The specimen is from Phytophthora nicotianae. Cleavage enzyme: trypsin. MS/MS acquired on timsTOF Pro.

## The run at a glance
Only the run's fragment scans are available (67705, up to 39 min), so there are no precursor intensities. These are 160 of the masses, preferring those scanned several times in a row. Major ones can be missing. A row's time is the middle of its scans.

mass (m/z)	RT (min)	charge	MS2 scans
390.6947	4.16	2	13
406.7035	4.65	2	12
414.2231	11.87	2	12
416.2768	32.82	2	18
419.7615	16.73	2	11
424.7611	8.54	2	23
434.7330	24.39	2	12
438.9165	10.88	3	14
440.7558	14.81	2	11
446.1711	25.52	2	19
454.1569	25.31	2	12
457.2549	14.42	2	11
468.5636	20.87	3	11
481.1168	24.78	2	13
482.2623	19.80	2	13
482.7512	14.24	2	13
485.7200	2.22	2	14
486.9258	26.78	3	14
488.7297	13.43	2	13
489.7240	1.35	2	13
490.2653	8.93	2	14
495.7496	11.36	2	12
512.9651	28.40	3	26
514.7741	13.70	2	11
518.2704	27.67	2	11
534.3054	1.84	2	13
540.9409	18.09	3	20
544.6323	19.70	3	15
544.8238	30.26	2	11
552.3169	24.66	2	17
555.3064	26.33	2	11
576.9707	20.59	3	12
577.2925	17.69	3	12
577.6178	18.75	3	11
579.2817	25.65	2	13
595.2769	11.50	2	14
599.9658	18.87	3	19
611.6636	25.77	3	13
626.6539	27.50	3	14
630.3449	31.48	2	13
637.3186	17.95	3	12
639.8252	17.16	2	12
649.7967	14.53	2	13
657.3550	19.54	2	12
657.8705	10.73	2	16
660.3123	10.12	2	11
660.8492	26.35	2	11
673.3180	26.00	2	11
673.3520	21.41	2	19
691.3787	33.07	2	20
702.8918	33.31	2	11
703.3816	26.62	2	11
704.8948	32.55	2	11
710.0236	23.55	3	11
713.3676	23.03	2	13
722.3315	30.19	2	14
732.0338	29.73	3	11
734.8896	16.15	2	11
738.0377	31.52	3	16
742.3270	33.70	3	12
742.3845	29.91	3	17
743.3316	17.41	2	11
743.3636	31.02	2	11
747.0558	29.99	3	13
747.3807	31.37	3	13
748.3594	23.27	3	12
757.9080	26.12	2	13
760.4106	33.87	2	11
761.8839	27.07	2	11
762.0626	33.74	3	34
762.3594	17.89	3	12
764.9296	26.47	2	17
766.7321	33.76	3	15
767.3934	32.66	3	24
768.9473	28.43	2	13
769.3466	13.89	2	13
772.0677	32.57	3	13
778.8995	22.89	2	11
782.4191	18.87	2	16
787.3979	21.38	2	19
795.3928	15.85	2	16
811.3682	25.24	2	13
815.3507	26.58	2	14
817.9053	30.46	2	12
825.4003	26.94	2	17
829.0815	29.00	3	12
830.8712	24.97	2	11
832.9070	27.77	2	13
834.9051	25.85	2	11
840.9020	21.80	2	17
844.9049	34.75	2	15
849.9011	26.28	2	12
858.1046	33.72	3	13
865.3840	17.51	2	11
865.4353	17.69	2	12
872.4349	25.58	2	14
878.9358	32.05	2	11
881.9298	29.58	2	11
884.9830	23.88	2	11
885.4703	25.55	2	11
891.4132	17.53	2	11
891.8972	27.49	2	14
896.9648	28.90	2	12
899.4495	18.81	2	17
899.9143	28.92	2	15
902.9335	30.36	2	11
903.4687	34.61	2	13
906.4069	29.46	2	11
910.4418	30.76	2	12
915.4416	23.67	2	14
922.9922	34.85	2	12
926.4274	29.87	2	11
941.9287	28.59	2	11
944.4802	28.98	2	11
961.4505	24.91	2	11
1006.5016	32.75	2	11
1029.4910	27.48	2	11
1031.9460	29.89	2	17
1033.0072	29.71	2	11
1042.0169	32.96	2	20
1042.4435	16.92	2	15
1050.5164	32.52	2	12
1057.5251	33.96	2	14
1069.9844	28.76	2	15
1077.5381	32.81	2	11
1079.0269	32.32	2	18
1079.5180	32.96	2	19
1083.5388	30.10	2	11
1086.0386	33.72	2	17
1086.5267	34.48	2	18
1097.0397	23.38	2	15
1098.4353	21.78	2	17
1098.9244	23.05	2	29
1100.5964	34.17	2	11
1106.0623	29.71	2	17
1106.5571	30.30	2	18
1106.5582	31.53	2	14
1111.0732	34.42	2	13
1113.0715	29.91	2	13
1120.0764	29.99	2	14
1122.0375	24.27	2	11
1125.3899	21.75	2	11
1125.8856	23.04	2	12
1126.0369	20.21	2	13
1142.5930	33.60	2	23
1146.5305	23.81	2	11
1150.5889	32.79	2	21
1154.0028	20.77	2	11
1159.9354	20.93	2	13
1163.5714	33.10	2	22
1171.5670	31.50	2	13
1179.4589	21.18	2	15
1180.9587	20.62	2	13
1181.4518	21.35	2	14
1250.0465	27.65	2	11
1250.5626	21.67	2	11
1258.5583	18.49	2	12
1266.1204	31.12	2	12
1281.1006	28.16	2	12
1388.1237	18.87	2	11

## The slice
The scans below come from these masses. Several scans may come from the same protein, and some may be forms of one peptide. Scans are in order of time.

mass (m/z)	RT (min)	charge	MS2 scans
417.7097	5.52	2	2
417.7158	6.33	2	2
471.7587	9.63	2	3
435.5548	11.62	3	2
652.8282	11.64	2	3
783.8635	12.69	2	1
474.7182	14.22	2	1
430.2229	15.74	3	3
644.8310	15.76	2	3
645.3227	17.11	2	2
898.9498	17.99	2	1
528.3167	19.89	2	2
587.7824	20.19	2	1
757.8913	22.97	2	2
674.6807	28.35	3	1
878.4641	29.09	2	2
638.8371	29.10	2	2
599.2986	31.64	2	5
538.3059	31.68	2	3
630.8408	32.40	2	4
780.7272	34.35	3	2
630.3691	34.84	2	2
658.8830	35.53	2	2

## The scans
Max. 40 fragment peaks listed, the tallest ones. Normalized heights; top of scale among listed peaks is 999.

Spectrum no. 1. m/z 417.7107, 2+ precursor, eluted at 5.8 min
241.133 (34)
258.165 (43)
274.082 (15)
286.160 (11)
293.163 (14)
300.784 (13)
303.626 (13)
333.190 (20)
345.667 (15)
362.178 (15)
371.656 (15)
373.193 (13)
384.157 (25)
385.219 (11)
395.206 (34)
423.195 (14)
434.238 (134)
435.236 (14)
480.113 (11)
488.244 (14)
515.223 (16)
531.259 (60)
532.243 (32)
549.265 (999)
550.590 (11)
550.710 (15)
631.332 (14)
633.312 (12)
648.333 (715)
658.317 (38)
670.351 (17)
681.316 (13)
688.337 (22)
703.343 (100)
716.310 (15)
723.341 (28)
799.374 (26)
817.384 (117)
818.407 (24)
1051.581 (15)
First choice: WVDTTGR
Estimated probability: 99%
Assignments: b2 286.160; y3 333.190; a3 373.193; y4 434.238; y5-H2O 531.259; y5-NH3 532.243; y5 549.265; y6 648.333

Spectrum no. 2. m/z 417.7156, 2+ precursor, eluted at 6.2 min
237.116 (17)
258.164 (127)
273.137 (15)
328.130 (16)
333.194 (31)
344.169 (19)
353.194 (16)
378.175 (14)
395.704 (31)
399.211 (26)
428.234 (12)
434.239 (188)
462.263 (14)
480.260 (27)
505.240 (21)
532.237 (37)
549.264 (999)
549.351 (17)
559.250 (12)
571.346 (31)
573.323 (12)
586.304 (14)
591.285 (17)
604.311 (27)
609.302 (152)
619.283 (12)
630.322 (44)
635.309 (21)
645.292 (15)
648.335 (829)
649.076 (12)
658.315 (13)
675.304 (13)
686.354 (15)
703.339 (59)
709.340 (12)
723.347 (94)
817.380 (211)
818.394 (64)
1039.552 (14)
The same precursor as scan 1 and at about the same time. The peaks in common include that scan's y3, y4, y5 and y6.
First choice: WVDTTGR
Estimated probability: 90%
Assignments: a2 258.164; y3 333.194; y4 434.239; y5-NH3 532.237; y5 549.264; y6-H2O 630.322; y6 648.335

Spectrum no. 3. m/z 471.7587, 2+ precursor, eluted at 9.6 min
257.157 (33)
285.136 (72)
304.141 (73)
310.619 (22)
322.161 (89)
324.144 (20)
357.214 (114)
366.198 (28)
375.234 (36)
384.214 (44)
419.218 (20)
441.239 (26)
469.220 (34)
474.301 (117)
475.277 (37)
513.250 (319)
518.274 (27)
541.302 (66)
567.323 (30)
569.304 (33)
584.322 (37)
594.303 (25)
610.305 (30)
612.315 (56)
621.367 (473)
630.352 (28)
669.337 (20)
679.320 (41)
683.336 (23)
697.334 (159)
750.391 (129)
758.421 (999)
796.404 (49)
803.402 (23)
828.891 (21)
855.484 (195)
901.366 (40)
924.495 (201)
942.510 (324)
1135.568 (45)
First choice: SPHFVEVK
Estimated probability: 99%
Assignments: int HF 285.136; b3-H2O 304.141; y3-H2O 357.214; b4 469.220; y4 474.301; int HFVE 513.250; int PHFVE 610.305; y5 621.367; a6 669.337; b6-H2O 679.320; b6 697.334; y6 758.421; b7 796.404; y7 855.484; precursor 942.510

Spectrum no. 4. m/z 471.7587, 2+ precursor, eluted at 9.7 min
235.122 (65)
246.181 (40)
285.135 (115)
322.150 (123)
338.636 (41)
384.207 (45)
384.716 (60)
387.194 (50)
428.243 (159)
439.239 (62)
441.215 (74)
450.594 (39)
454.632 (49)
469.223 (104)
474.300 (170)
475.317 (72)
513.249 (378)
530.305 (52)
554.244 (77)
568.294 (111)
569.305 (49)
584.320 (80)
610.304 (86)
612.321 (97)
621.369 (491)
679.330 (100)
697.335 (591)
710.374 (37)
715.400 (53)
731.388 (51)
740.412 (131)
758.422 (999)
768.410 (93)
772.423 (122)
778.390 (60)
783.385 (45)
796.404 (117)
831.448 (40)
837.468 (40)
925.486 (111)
Same precursor as scan 3 and at about the same time. Shared peaks include that scan's b4, b6, b7, y4, y5 and y6.
First choice: SPHFVEVK
Estimated probability: 99%
Assignments: int PH 235.122; y2 246.181; int HF 285.135; b3 322.150; int HFV 384.207; y7(2+) 428.243; b4 469.223; y4 474.300; int HFVE 513.249; b5 568.294; int PHFVE 610.304; y5 621.369; b6-H2O 679.330; b6 697.335; y6-H2O 740.412; y6 758.422; a7 768.410; b7-H2O 778.390; b7 796.404; y7-H2O 837.468

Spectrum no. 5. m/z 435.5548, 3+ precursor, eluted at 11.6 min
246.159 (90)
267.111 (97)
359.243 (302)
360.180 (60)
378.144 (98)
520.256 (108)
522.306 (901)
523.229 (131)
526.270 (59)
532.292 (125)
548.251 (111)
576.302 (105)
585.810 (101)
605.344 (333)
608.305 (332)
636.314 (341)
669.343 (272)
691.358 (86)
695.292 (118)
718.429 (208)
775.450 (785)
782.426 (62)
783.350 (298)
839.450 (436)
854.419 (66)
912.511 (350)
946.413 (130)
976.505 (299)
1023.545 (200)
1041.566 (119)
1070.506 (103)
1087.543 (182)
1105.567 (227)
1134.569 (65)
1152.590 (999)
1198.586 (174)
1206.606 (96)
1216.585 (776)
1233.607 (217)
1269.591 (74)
First choice: AQEHGLM[Oxidation]YIAR
Estimated probability: 99%
Assignments: y2 246.159; int EH 267.111; y3 359.243; y4 522.306; b5 523.229; y5-CH4SO 605.344; y10-H2O(2+) 608.305; b6 636.314; y5 669.343; y6-CH4SO 718.429; y7-CH4SO 775.450; y6 782.426; b7 783.350; y7 839.450; y8-CH4SO 912.511; b8 946.413; y8 976.505; y9-H2O 1087.543; y10-NH3 1216.585; y10 1233.607

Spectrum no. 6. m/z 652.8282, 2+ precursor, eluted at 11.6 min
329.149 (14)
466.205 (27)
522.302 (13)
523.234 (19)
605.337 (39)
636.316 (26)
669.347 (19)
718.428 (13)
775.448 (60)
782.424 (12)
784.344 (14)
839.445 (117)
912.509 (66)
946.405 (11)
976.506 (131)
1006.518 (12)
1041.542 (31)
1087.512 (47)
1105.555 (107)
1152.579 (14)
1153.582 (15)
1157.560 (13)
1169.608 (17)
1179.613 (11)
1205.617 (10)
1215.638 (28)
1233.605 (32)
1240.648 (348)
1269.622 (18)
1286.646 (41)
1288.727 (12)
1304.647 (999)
The same neutral mass as scan 5, at another charge and at about the same time. Shared peaks include scan 5's b6, b8, y4, y5, y6, y7, y8 and y10.
First choice: AQEHGLM[Oxidation]YIAR
Estimated probability: 99%
Assignments: b3 329.149; b4 466.205; y4 522.302; b5 523.234; b6 636.316; y5 669.347; y6-CH4SO 718.428; y7-CH4SO 775.448; y6 782.424; y7 839.445; y8-CH4SO 912.509; b8 946.405; y8 976.506; y9 1105.555; y10-CH4SO 1169.608; y10 1233.605; precursor 1304.647

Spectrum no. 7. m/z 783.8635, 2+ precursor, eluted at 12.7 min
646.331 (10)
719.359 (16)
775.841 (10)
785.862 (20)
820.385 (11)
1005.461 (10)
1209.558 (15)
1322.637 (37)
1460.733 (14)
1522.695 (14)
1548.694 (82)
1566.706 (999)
First choice: EDLGFGQTGDRDEK
Estimated probability: 90%
Assignments: y7 820.385; y9 1005.461; y11 1209.558; y12 1322.637; precursor 1566.706

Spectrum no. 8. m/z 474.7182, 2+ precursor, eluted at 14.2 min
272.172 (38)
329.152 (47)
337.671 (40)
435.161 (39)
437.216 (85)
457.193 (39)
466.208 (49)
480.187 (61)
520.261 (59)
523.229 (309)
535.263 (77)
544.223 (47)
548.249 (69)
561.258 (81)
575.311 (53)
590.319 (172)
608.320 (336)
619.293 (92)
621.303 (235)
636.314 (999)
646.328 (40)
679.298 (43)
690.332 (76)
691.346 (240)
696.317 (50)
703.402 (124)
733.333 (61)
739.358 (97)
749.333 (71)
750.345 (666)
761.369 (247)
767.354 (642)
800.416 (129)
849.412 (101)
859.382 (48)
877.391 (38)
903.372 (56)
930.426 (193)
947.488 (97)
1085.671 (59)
Relative to scan 6, this peptide measures about 356.22 Da lighter. The peaks in common include scan 6's b4, b5 and b6. Moved by the same mass: that scan's y9 to 749.333 (y6 here), y10 to 877.391 (y7 here).
First choice: AQEHGLMY
Estimated probability: 99%
Assignments: int EHGL 437.216; b4 466.208; b5 523.229; a6 608.320; b6-NH3 619.293; b6 636.314; a7 739.358; y6 749.333; b7 767.354; y7-H2O 859.382; y7 877.391

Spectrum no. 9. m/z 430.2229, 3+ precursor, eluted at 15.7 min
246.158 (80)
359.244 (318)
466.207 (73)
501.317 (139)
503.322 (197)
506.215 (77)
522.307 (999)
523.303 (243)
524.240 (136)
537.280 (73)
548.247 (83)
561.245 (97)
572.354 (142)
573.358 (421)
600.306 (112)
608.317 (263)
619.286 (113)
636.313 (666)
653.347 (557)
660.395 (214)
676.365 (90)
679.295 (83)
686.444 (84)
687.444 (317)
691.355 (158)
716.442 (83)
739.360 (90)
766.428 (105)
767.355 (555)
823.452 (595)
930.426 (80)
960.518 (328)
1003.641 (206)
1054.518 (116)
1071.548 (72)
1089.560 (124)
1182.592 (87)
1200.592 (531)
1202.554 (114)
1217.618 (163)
Compared with scan 6, the neutral mass is about 15.99 Da lighter. Shared peaks include scan 6's b4, b6 and y4. Shifted by that mass: that scan's b8 to 930.426, y5 to 653.347, y6 to 766.428, y7 to 823.452, y8 to 960.518.
First choice: AQEHGLMYIAR
Estimated probability: 99%
Assignments: y2 246.158; y3 359.244; b4 466.207; y4 522.307; y10-H2O(2+) 600.306; a6 608.317; b6-NH3 619.286; b6 636.313; y5 653.347; a7 739.360; y6 766.428; b7 767.355; y7 823.452; b8 930.426; y8 960.518; y9-H2O 1071.548; y9 1089.560; y10-NH3 1200.592; y10 1217.618

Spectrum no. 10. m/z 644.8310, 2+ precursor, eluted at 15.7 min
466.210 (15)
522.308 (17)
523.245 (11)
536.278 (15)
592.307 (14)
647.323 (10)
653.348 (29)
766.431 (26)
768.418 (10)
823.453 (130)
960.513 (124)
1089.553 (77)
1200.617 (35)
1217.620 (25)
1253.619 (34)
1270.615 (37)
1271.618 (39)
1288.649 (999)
Same neutral mass as scan 9, at another charge and at about the same time. Shared peaks include that scan's b4, y4, y5, y6, y7, y8, y9 and y10.
First choice: AQEHGLMYIAR
Estimated probability: 99%
Assignments: b4 466.210; y4 522.308; y9-H2O(2+) 536.278; y5 653.348; y6 766.431; y7 823.453; y8 960.513; y9 1089.553; y10 1217.620; precursor 1288.649

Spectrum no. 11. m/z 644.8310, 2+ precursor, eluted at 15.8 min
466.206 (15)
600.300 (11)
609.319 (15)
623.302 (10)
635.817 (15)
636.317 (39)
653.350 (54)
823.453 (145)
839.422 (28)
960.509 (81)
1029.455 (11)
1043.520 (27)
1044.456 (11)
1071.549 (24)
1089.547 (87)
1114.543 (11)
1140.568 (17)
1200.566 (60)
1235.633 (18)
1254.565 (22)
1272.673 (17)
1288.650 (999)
The same precursor as scan 10 and at about the same time. Recurring here: scan 10's b4, y5, y7, y8 and y9.
First choice: AQEHGLMYIAR
Estimated probability: 99%
Assignments: b4 466.206; y10-H2O(2+) 600.300; y10(2+) 609.319; precursor-H2O(2+) 635.817; b6 636.317; y5 653.350; y7 823.453; y8 960.509; b9 1043.520; y9-H2O 1071.549; y9 1089.547; b10 1114.543; y10-NH3 1200.566; precursor 1288.650

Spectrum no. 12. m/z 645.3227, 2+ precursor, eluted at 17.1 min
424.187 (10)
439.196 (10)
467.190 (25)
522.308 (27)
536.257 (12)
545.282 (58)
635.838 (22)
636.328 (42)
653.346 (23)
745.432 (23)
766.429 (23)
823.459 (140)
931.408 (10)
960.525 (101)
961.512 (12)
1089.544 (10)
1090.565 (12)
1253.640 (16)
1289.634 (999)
Against scan 10, this peptide measures about 0.98 Da heavier. Recurring here: scan 10's y4, y5, y6, y7, y8 and y9. Moved by the same mass: scan 10's b4 to 467.190.
First choice: AQ[Deamidated]EHGLMYIAR
Estimated probability: 98%
Assignments: a4 439.196; b4 467.190; y4 522.308; y9(2+) 545.282; y5-NH3 636.328; y5 653.346; y6 766.429; y7 823.459; b8 931.408; y8 960.525; y9 1089.544; precursor 1289.634

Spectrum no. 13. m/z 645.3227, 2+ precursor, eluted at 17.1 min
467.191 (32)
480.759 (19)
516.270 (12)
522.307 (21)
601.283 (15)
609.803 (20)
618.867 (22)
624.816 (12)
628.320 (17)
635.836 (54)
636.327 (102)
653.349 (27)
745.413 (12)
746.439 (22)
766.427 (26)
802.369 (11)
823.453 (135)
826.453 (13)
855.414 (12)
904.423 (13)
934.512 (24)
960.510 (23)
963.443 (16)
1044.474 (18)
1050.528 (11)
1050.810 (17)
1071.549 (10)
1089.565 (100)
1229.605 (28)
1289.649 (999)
The same precursor as scan 12 and at about the same time. The peaks in common include scan 12's b4, y4, y5, y6, y7, y8 and y9.
First choice: AQ[Deamidated]EHGLMYIAR
Estimated probability: 99%
Assignments: b4 467.191; y8(2+) 480.759; y4 522.307; y10-NH3(2+) 601.283; y10(2+) 609.803; y5-NH3 636.327; y5 653.349; y6 766.427; y7 823.453; y8 960.510; b9 1044.474; y9-H2O 1071.549; y9 1089.565

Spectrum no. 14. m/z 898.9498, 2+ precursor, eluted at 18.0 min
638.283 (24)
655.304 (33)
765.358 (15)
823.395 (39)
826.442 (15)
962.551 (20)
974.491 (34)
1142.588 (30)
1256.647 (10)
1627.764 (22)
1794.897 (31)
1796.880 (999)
First choice: LGGPSENPAPIGDAASSTR
Estimated probability: 60%
Assignments: b7-NH3 638.283; b7 655.304; b9 823.395; y10 974.491; y12 1142.588; precursor 1796.880

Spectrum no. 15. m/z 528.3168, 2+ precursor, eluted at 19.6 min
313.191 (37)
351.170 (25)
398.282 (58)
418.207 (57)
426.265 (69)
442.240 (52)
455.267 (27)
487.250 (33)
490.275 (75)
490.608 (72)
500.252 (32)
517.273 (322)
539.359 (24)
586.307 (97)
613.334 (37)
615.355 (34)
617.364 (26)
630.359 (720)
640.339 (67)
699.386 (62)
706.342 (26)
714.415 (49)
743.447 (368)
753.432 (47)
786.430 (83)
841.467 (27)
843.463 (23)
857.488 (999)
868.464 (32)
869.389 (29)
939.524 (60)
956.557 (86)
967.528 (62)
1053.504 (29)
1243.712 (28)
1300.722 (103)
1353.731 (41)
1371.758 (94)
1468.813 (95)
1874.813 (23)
First choice: VVNIIVENR
Estimated probability: 99%
Assignments: b3 313.191; y3 418.207; y4-NH3 500.252; y4 517.273; b5 539.359; y5-NH3 613.334; y5 630.359; y6 743.447; y7 857.488; y8-NH3 939.524; y8 956.557

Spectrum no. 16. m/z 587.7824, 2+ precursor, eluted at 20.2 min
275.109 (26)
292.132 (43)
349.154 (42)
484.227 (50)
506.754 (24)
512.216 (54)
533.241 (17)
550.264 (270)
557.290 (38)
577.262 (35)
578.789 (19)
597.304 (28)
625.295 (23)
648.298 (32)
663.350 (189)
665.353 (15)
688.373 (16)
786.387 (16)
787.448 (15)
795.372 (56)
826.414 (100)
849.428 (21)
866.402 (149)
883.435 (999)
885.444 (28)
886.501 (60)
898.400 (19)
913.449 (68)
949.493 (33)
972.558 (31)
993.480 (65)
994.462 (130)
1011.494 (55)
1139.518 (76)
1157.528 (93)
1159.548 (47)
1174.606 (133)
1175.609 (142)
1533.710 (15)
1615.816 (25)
First choice: YQGYLPYDR
Estimated probability: 99%
Assignments: b2 292.132; b3 349.154; b4 512.216; y4-NH3 533.241; y4 550.264; a5 597.304; b5 625.295; y5 663.350; y6 826.414; y7-NH3 866.402; y7 883.435; y8-H2O 993.480; y8-NH3 994.462; y8 1011.494

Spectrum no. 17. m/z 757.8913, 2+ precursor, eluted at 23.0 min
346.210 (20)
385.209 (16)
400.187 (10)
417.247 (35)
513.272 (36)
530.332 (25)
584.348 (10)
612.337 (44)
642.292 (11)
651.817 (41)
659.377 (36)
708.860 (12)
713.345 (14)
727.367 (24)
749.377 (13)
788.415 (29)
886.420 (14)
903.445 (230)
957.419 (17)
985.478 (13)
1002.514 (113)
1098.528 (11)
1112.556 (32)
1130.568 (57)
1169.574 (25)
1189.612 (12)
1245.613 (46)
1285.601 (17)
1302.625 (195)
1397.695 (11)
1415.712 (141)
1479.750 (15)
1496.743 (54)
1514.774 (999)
First choice: VIGDQVDEELAAQK
Estimated probability: 99%
Assignments: y3 346.210; b4 385.209; int GDQV 400.187; y4 417.247; b5 513.272; y5 530.332; b6 612.337; y12(2+) 651.817; y6 659.377; b7 727.367; precursor-NH3(2+) 749.377; y7 788.415; y8-NH3 886.420; y8 903.445; y9-NH3 985.478; y9 1002.514; b10 1098.528; y10-H2O 1112.556; y10 1130.568; b11 1169.574; y11 1245.613; y12-NH3 1285.601; y12 1302.625; y13-H2O 1397.695; y13 1415.712; precursor 1514.774

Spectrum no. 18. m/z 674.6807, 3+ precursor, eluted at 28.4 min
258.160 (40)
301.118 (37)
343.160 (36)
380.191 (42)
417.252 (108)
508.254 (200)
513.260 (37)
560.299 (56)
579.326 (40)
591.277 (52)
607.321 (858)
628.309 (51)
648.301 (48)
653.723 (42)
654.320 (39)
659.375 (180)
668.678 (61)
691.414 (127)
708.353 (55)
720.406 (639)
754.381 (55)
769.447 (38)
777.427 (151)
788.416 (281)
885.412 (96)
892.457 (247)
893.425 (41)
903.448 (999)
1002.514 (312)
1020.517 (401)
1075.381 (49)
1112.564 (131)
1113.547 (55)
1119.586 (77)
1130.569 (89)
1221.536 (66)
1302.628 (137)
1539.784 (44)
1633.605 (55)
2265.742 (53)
Against scan 17, this peptide measures about 507.25 Da heavier. The peaks in common include that scan's y4, y6, y7, y8, y9, y10 and y12. Moved by the same mass: that scan's b4 to 892.457 (b8 here), b5 to 1020.517 (b9 here), b6 to 1119.586 (b10 here).
First choice: HELQVIGDQVDEELAAQK
Estimated probability: 99%
Assignments: int GDQ 301.118; int DQV 343.160; b3 380.191; y4 417.252; b4 508.254; b10(2+) 560.299; a5 579.326; b5 607.321; y6 659.375; precursor-H2O(3+) 668.678; y13(2+) 708.353; b6 720.406; b7 777.427; y7 788.416; b8 892.457; y8 903.448; y9 1002.514; b9 1020.517; y10-H2O 1112.564; y10-NH3 1113.547; b10 1119.586; y10 1130.569; y12 1302.628

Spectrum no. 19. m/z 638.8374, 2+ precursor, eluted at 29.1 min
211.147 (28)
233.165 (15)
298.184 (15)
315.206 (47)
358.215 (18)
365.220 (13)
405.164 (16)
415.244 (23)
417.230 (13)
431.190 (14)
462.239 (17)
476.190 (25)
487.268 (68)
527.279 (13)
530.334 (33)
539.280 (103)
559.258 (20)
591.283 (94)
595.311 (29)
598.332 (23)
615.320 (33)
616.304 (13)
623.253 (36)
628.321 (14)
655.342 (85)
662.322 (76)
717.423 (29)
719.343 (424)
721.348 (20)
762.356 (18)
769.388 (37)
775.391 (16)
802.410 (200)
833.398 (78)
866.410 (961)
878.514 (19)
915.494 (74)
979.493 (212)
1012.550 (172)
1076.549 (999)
First choice: SLPLFGAEM[Oxidation]APK
Estimated probability: 99%
Assignments: int LP 211.147; y3 315.206; int PLF 358.215; y4 462.239; y5 591.283; int PLFGAE 615.320; y7-CH4SO 655.342; y6 662.322; y7 719.343; y8-CH4SO 802.410; y8 866.410; y9-CH4SO 915.494; y9 979.493; y10-CH4SO 1012.550; y10 1076.549

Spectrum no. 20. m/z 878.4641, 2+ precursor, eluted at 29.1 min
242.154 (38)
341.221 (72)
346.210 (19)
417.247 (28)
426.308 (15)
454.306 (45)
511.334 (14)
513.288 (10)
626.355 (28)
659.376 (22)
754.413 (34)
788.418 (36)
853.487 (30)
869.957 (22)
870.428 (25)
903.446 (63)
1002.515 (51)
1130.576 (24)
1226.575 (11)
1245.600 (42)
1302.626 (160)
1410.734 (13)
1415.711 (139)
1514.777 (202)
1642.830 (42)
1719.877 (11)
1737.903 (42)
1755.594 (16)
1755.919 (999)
Relative to scan 17, this peptide measures about 241.15 Da heavier. Recurring here: scan 17's y6, y7, y8, y9, y10, y11, y12 and y13. Moved by the same mass: scan 17's b4 to 626.355 (b6 here), b5 to 754.413 (b7 here), b6 to 853.487 (b8 here), b11 to 1410.734 (b13 here).
First choice: LQVIGDQVDEELAAQK
Estimated probability: 99%
Assignments: b2 242.154; b3 341.221; y3 346.210; y4 417.247; a4 426.308; b4 454.306; b6 626.355; y6 659.376; b7 754.413; y7 788.418; b8 853.487; precursor-NH3(2+) 869.957; y8 903.446; y9 1002.515; y10 1130.576; y11 1245.600; y12 1302.626; b13 1410.734; y13 1415.711; y14 1514.777; y15 1642.830; precursor 1755.919

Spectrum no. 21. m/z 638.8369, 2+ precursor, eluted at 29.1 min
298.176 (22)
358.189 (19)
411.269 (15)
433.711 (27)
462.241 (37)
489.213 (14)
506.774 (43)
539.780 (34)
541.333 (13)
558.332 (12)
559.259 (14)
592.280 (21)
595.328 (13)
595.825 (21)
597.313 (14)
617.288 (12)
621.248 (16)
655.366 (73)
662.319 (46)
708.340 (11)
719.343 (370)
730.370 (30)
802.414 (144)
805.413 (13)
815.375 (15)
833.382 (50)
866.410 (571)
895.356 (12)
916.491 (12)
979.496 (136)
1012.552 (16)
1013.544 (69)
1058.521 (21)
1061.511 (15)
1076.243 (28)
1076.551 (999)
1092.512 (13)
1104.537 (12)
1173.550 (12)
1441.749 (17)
Same precursor as scan 19 and at about the same time. Recurring here: scan 19's y4, y6, y7, y8, y9 and y10.
First choice: SLPLFGAEM[Oxidation]APK
Estimated probability: 95%
Assignments: b3 298.176; y8(2+) 433.711; y4 462.241; b5 558.332; y11(2+) 595.328; y6 662.319; y7 719.343; y8-CH4SO 802.414; y8 866.410; y9 979.496; y10-CH4SO 1012.552; y10 1076.551

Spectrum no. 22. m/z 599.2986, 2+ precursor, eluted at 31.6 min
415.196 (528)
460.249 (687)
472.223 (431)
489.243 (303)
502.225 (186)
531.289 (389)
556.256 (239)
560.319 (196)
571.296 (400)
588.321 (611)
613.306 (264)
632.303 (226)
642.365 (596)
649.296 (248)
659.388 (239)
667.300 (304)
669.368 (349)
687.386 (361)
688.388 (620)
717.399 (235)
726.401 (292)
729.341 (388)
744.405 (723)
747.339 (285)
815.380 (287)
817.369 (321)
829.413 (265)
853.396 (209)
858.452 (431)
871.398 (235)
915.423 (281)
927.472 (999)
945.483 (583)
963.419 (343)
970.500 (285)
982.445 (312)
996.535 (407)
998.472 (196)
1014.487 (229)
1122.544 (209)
First choice: VVQGFGVGNSSF
Estimated probability: 99%
Assignments: b5 531.289; a6 560.319; b6-NH3 571.296; b6 588.321; y7-H2O 649.296; a7 659.388; y7 667.300; b7-H2O 669.368; b7 687.386; b8-H2O 726.401; b8 744.405; y9-H2O 853.396; b9 858.452; y9 871.398; b10-H2O 927.472; b10 945.483; y10-NH3 982.445

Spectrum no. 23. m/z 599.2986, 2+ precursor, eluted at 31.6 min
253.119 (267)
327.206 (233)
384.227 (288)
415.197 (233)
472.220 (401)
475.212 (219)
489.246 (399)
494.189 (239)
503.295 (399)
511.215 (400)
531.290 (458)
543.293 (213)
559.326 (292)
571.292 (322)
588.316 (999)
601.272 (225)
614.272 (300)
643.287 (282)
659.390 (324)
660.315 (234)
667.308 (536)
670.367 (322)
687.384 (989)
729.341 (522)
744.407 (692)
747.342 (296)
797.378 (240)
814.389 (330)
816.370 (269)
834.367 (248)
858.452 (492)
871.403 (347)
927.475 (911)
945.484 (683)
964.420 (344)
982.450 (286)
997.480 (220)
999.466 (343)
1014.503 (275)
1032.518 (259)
Same precursor as scan 22 and at about the same time. Recurring here: that scan's b5, b6, b7, b8, b9, b10, y7 and y9.
First choice: VVQGFGVGNSSF
Estimated probability: 99%
Assignments: y2 253.119; b3 327.206; b4 384.227; y5-NH3 494.189; y5 511.215; b5 531.290; b6-NH3 571.292; b6 588.316; a7 659.390; y7 667.308; b7-NH3 670.367; b7 687.384; b8 744.407; y8 814.389; b9 858.452; y9 871.403; b10-H2O 927.475; b10 945.484; y10 999.466; b11-H2O 1014.503; b11 1032.518

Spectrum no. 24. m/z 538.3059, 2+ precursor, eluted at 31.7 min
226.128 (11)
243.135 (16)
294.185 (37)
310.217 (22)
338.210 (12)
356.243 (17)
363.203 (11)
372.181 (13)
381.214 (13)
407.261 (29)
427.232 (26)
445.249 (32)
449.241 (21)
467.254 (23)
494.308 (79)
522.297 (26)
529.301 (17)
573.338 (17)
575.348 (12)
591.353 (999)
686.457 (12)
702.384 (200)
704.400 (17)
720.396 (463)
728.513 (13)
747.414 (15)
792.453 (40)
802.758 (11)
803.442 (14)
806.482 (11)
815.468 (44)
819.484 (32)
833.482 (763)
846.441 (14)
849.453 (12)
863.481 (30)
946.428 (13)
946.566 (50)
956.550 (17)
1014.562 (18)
First choice: ELLEPSIFK
Estimated probability: 99%
Assignments: b2 243.135; y2 294.185; b3-H2O 338.210; int PSIF 445.249; b4-H2O 467.254; precursor-H2O(2+) 529.301; y5-H2O 573.338; y5 591.353; y6-H2O 702.384; y6 720.396; y7-H2O 815.468; y7 833.482; y8 946.566

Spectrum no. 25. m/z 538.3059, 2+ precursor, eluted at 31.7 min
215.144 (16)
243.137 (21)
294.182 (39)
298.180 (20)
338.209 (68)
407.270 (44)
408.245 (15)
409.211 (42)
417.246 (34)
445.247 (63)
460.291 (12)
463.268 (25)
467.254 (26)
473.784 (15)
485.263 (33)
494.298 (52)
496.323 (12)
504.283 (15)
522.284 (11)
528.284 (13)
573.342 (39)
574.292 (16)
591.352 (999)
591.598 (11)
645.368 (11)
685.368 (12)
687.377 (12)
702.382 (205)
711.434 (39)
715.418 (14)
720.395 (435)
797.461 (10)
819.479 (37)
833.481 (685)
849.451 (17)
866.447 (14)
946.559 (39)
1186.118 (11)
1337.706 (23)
The same precursor as scan 24 and at about the same time. Recurring here: that scan's b2, y2, y5, y6, y7 and y8.
First choice: ELLEPSIFK
Estimated probability: 99%
Assignments: b2 243.137; y2 294.182; b3-H2O 338.209; y3 407.270; y7(2+) 417.246; int PSIF 445.247; b4-H2O 467.254; y8(2+) 473.784; b4 485.263; y4 494.298; y5-H2O 573.342; y5 591.352; y6-H2O 702.382; y6 720.395; y7 833.481; y8 946.559

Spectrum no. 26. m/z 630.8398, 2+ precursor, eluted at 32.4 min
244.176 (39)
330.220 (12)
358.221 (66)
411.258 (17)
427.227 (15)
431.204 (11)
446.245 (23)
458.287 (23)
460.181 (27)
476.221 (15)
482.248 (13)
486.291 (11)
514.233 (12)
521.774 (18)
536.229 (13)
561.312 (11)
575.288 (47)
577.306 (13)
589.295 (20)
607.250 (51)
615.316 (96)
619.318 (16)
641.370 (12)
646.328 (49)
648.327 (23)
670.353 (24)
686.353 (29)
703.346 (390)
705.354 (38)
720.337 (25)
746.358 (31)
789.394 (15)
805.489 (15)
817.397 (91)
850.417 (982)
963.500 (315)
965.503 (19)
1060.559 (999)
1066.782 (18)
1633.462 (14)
Against scan 21, the neutral mass is about 15.99 Da lighter. Moved by the same mass: that scan's y4 to 446.245, y6 to 646.328, y7 to 703.346, y8 to 850.417, y9 to 963.500.
First choice: SLPLFGAEMAPK
Estimated probability: 99%
Assignments: b4 411.258; y4 446.245; y9(2+) 482.248; y10-H2O(2+) 521.774; y5 575.288; int PLFGAE 615.316; y6 646.328; y7 703.346; y8 850.417; y9 963.500; y10 1060.559

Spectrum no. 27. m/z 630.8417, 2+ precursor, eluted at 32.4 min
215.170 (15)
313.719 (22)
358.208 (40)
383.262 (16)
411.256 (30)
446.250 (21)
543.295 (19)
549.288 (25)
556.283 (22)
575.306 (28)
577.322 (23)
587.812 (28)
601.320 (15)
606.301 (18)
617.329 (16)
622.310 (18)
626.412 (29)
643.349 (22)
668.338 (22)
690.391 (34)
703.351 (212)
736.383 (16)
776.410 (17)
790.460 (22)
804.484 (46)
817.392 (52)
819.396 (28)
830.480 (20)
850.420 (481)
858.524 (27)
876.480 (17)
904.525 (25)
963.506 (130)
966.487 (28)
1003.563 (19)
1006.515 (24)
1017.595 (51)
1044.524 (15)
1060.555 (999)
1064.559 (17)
Same precursor as scan 26 and at about the same time. Shared peaks include scan 26's y4, y7, y8, y9 and y10.
First choice: SLPLFGAEMAPK
Estimated probability: 90%
Assignments: y4 446.250; y7 703.351; y8 850.420; y9 963.506; y10 1060.555

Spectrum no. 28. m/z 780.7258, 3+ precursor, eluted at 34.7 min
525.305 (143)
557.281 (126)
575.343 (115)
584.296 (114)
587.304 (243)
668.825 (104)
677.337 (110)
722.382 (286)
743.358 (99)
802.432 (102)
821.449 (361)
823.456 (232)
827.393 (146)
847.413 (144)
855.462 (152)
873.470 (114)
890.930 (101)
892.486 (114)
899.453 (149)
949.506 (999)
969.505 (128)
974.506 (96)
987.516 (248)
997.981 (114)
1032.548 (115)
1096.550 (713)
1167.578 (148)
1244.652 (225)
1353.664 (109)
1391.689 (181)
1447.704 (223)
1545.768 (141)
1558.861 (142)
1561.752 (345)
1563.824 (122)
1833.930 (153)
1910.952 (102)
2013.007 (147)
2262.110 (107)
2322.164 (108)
First choice: ATGVTLSTAANWAM[Oxidation]GAVM[Oxidation]TEVVK
Estimated probability: 99%
Assignments: b6-H2O 525.305; y5 575.343; y11(2+) 584.296; y12-NH3(2+) 668.825; y12(2+) 677.337; y6 722.382; b9 802.432; y7 821.449; y16-NH3(2+) 847.413; b10-H2O 855.462; b10 873.470; y17-NH3(2+) 890.930; y8 892.486; y9 949.506; b11-H2O 969.505; b11 987.516; y19-NH3(2+) 997.981; y10-CH4SO 1032.548; y10 1096.550; y11 1167.578; b13 1244.652; y12 1353.664; b14 1391.689; y18 1910.952

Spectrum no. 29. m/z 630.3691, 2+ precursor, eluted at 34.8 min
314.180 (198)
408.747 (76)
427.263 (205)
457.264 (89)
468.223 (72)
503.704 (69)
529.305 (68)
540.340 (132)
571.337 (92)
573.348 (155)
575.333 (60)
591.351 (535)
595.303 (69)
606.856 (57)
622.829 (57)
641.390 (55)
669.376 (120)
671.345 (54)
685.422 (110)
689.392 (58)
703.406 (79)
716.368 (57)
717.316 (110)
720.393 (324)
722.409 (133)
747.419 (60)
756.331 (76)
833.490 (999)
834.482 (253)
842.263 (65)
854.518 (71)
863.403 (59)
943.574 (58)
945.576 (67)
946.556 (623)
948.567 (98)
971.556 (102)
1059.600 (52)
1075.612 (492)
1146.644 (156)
Against scan 24, this peptide measures about 184.13 Da heavier. Recurring here: that scan's y5, y6, y7 and y8. Shifted by that mass: that scan's b2 to 427.263 (b4 here).
First choice: LAELLEPSIFK
Estimated probability: 99%
Assignments: b4 427.263; y9-H2O(2+) 529.305; b5 540.340; y5-H2O 573.348; y5 591.351; a6 641.390; b6 669.376; y6 720.393; y7 833.490; y8 946.556; y9 1075.612; y10 1146.644

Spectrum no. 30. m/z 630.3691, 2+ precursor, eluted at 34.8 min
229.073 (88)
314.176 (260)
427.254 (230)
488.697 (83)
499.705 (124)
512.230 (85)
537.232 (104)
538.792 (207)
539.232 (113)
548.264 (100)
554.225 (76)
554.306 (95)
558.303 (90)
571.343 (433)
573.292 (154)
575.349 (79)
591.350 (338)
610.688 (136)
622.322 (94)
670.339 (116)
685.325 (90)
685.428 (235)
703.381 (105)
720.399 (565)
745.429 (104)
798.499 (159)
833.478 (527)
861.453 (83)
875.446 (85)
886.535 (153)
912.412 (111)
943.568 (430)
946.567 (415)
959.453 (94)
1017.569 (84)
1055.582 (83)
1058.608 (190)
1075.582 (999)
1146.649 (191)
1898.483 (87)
The same precursor as scan 29 and at about the same time. The peaks in common include scan 29's b4, y5, y6, y7, y8 and y10.
First choice: LAELLEPSIFK
Estimated probability: 99%
Assignments: b3 314.176; b4 427.254; y5 591.350; y6 720.399; y7 833.478; y8 946.567; y9 1075.582; y10 1146.649

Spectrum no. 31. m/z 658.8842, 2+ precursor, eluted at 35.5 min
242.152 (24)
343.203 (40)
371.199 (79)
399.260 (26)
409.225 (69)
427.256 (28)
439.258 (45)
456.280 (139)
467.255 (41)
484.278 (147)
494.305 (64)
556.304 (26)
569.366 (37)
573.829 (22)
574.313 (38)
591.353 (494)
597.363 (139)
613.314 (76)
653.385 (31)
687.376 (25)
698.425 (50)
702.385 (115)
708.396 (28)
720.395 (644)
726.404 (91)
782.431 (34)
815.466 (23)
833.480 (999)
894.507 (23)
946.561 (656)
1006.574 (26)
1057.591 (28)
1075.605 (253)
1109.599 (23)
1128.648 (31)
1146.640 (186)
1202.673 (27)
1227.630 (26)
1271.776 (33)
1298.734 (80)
Compared with scan 29, this peptide measures about 57.03 Da heavier. The peaks in common include scan 29's y5, y6, y7, y8, y9 and y10. Shifted by that mass: that scan's b5 to 597.363 (b6 here), b6 to 726.404 (b7 here).
First choice: GLAELLEPSIFK
Estimated probability: 99%
Assignments: b3 242.152; b4 371.199; int LAEL 427.256; a5 456.280; b5 484.278; y4 494.305; a6 569.366; y10(2+) 573.829; y5 591.353; b6 597.363; y6-H2O 702.385; b7-H2O 708.396; y6 720.395; b7 726.404; y7-H2O 815.466; y7 833.480; y8 946.561; y9-H2O 1057.591; y9 1075.605; y10-H2O 1128.648; y10 1146.640

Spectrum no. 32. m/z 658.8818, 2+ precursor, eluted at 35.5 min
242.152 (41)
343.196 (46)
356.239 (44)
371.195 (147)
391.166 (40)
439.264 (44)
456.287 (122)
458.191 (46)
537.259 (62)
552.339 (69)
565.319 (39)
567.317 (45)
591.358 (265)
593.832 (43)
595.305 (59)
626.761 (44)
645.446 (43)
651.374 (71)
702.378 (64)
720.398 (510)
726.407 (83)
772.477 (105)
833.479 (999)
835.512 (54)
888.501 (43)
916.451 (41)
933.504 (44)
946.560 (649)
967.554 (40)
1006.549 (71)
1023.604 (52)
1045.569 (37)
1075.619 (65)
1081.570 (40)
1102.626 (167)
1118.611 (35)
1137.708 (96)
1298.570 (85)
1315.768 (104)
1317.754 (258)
The same precursor as scan 31 and at about the same time. The peaks in common include that scan's b3, b4, b7, y5, y6, y7, y8 and y9.
First choice: GLAELLEPSIFK
Estimated probability: 90%
Assignments: b3 242.152; b4 371.195; y10-NH3(2+) 565.319; y5 591.358; y6-H2O 702.378; y6 720.398; b7 726.407; y7 833.479; y8 946.560; y9 1075.619

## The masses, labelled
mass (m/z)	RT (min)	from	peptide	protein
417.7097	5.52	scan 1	WVDTTGR	Hexose transporter 1 (W2LK85)
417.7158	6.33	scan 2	WVDTTGR	Hexose transporter 1 (W2LK85)
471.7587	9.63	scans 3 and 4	SPHFVEVK	Hexose transporter 1 (W2LK85)
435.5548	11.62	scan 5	AQEHGLM[Oxidation]YIAR	Hexose transporter 1 (W2LK85)
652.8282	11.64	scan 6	AQEHGLM[Oxidation]YIAR	Hexose transporter 1 (W2LK85)
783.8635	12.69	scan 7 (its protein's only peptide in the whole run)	EDLGFGQTGDRDEK	Inorganic phosphate transporter Pho88 (W2KEX2) (rests on one peptide)
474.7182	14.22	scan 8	AQEHGLMY	Hexose transporter 1 (W2LK85)
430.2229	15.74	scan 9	AQEHGLMYIAR	Hexose transporter 1 (W2LK85)
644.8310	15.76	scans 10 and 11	AQEHGLMYIAR	Hexose transporter 1 (W2LK85)
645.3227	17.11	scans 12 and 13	AQ[Deamidated]EHGLMYIAR	Hexose transporter 1 (W2LK85)
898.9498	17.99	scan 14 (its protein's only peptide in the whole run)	LGGPSENPAPIGDAASSTR (uncertain)	Mitogen-activated protein kinase (W2G2Z4), if the peptide is right (rests on one peptide)
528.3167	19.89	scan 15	VVNIIVENR	Hexose transporter 1 (W2LK85)
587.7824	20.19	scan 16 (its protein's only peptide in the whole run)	YQGYLPYDR	ER lumen protein-retaining receptor (W2L6V5) (rests on one peptide)
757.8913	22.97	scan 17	VIGDQVDEELAAQK	Hexose transporter 1 (W2LK85)
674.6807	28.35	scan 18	HELQVIGDQVDEELAAQK	Hexose transporter 1 (W2LK85)
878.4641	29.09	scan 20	LQVIGDQVDEELAAQK	Hexose transporter 1 (W2LK85)
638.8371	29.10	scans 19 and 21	SLPLFGAEM[Oxidation]APK	Hexose transporter 1 (W2LK85)
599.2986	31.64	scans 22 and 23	VVQGFGVGNSSF	Hexose transporter 1 (W2LK85)
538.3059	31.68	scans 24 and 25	ELLEPSIFK	Hexose transporter 1 (W2LK85)
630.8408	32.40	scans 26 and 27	SLPLFGAEMAPK	Hexose transporter 1 (W2LK85)
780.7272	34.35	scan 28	ATGVTLSTAANWAM[Oxidation]GAVM[Oxidation]TEVVK	Hexose transporter 1 (W2LK85)
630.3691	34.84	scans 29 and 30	LAELLEPSIFK	Hexose transporter 1 (W2LK85)
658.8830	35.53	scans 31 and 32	GLAELLEPSIFK	Hexose transporter 1 (W2LK85)

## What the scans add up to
- Scans 1, 2, 3, 4, 5, 6, 8, 9, 10, 11, 12, 13, 15, 17, 18, 19, 20, 21, 22, 23, 24, 25, 26, 27, 28, 29, 30, 31 and 32: 14 peptides of Hexose transporter 1 (L917_04922, W2LK85). These scans cover residues 1-35, 58-66, 122-151, 207-213, 289-311 and 362-369 of its 375 residues.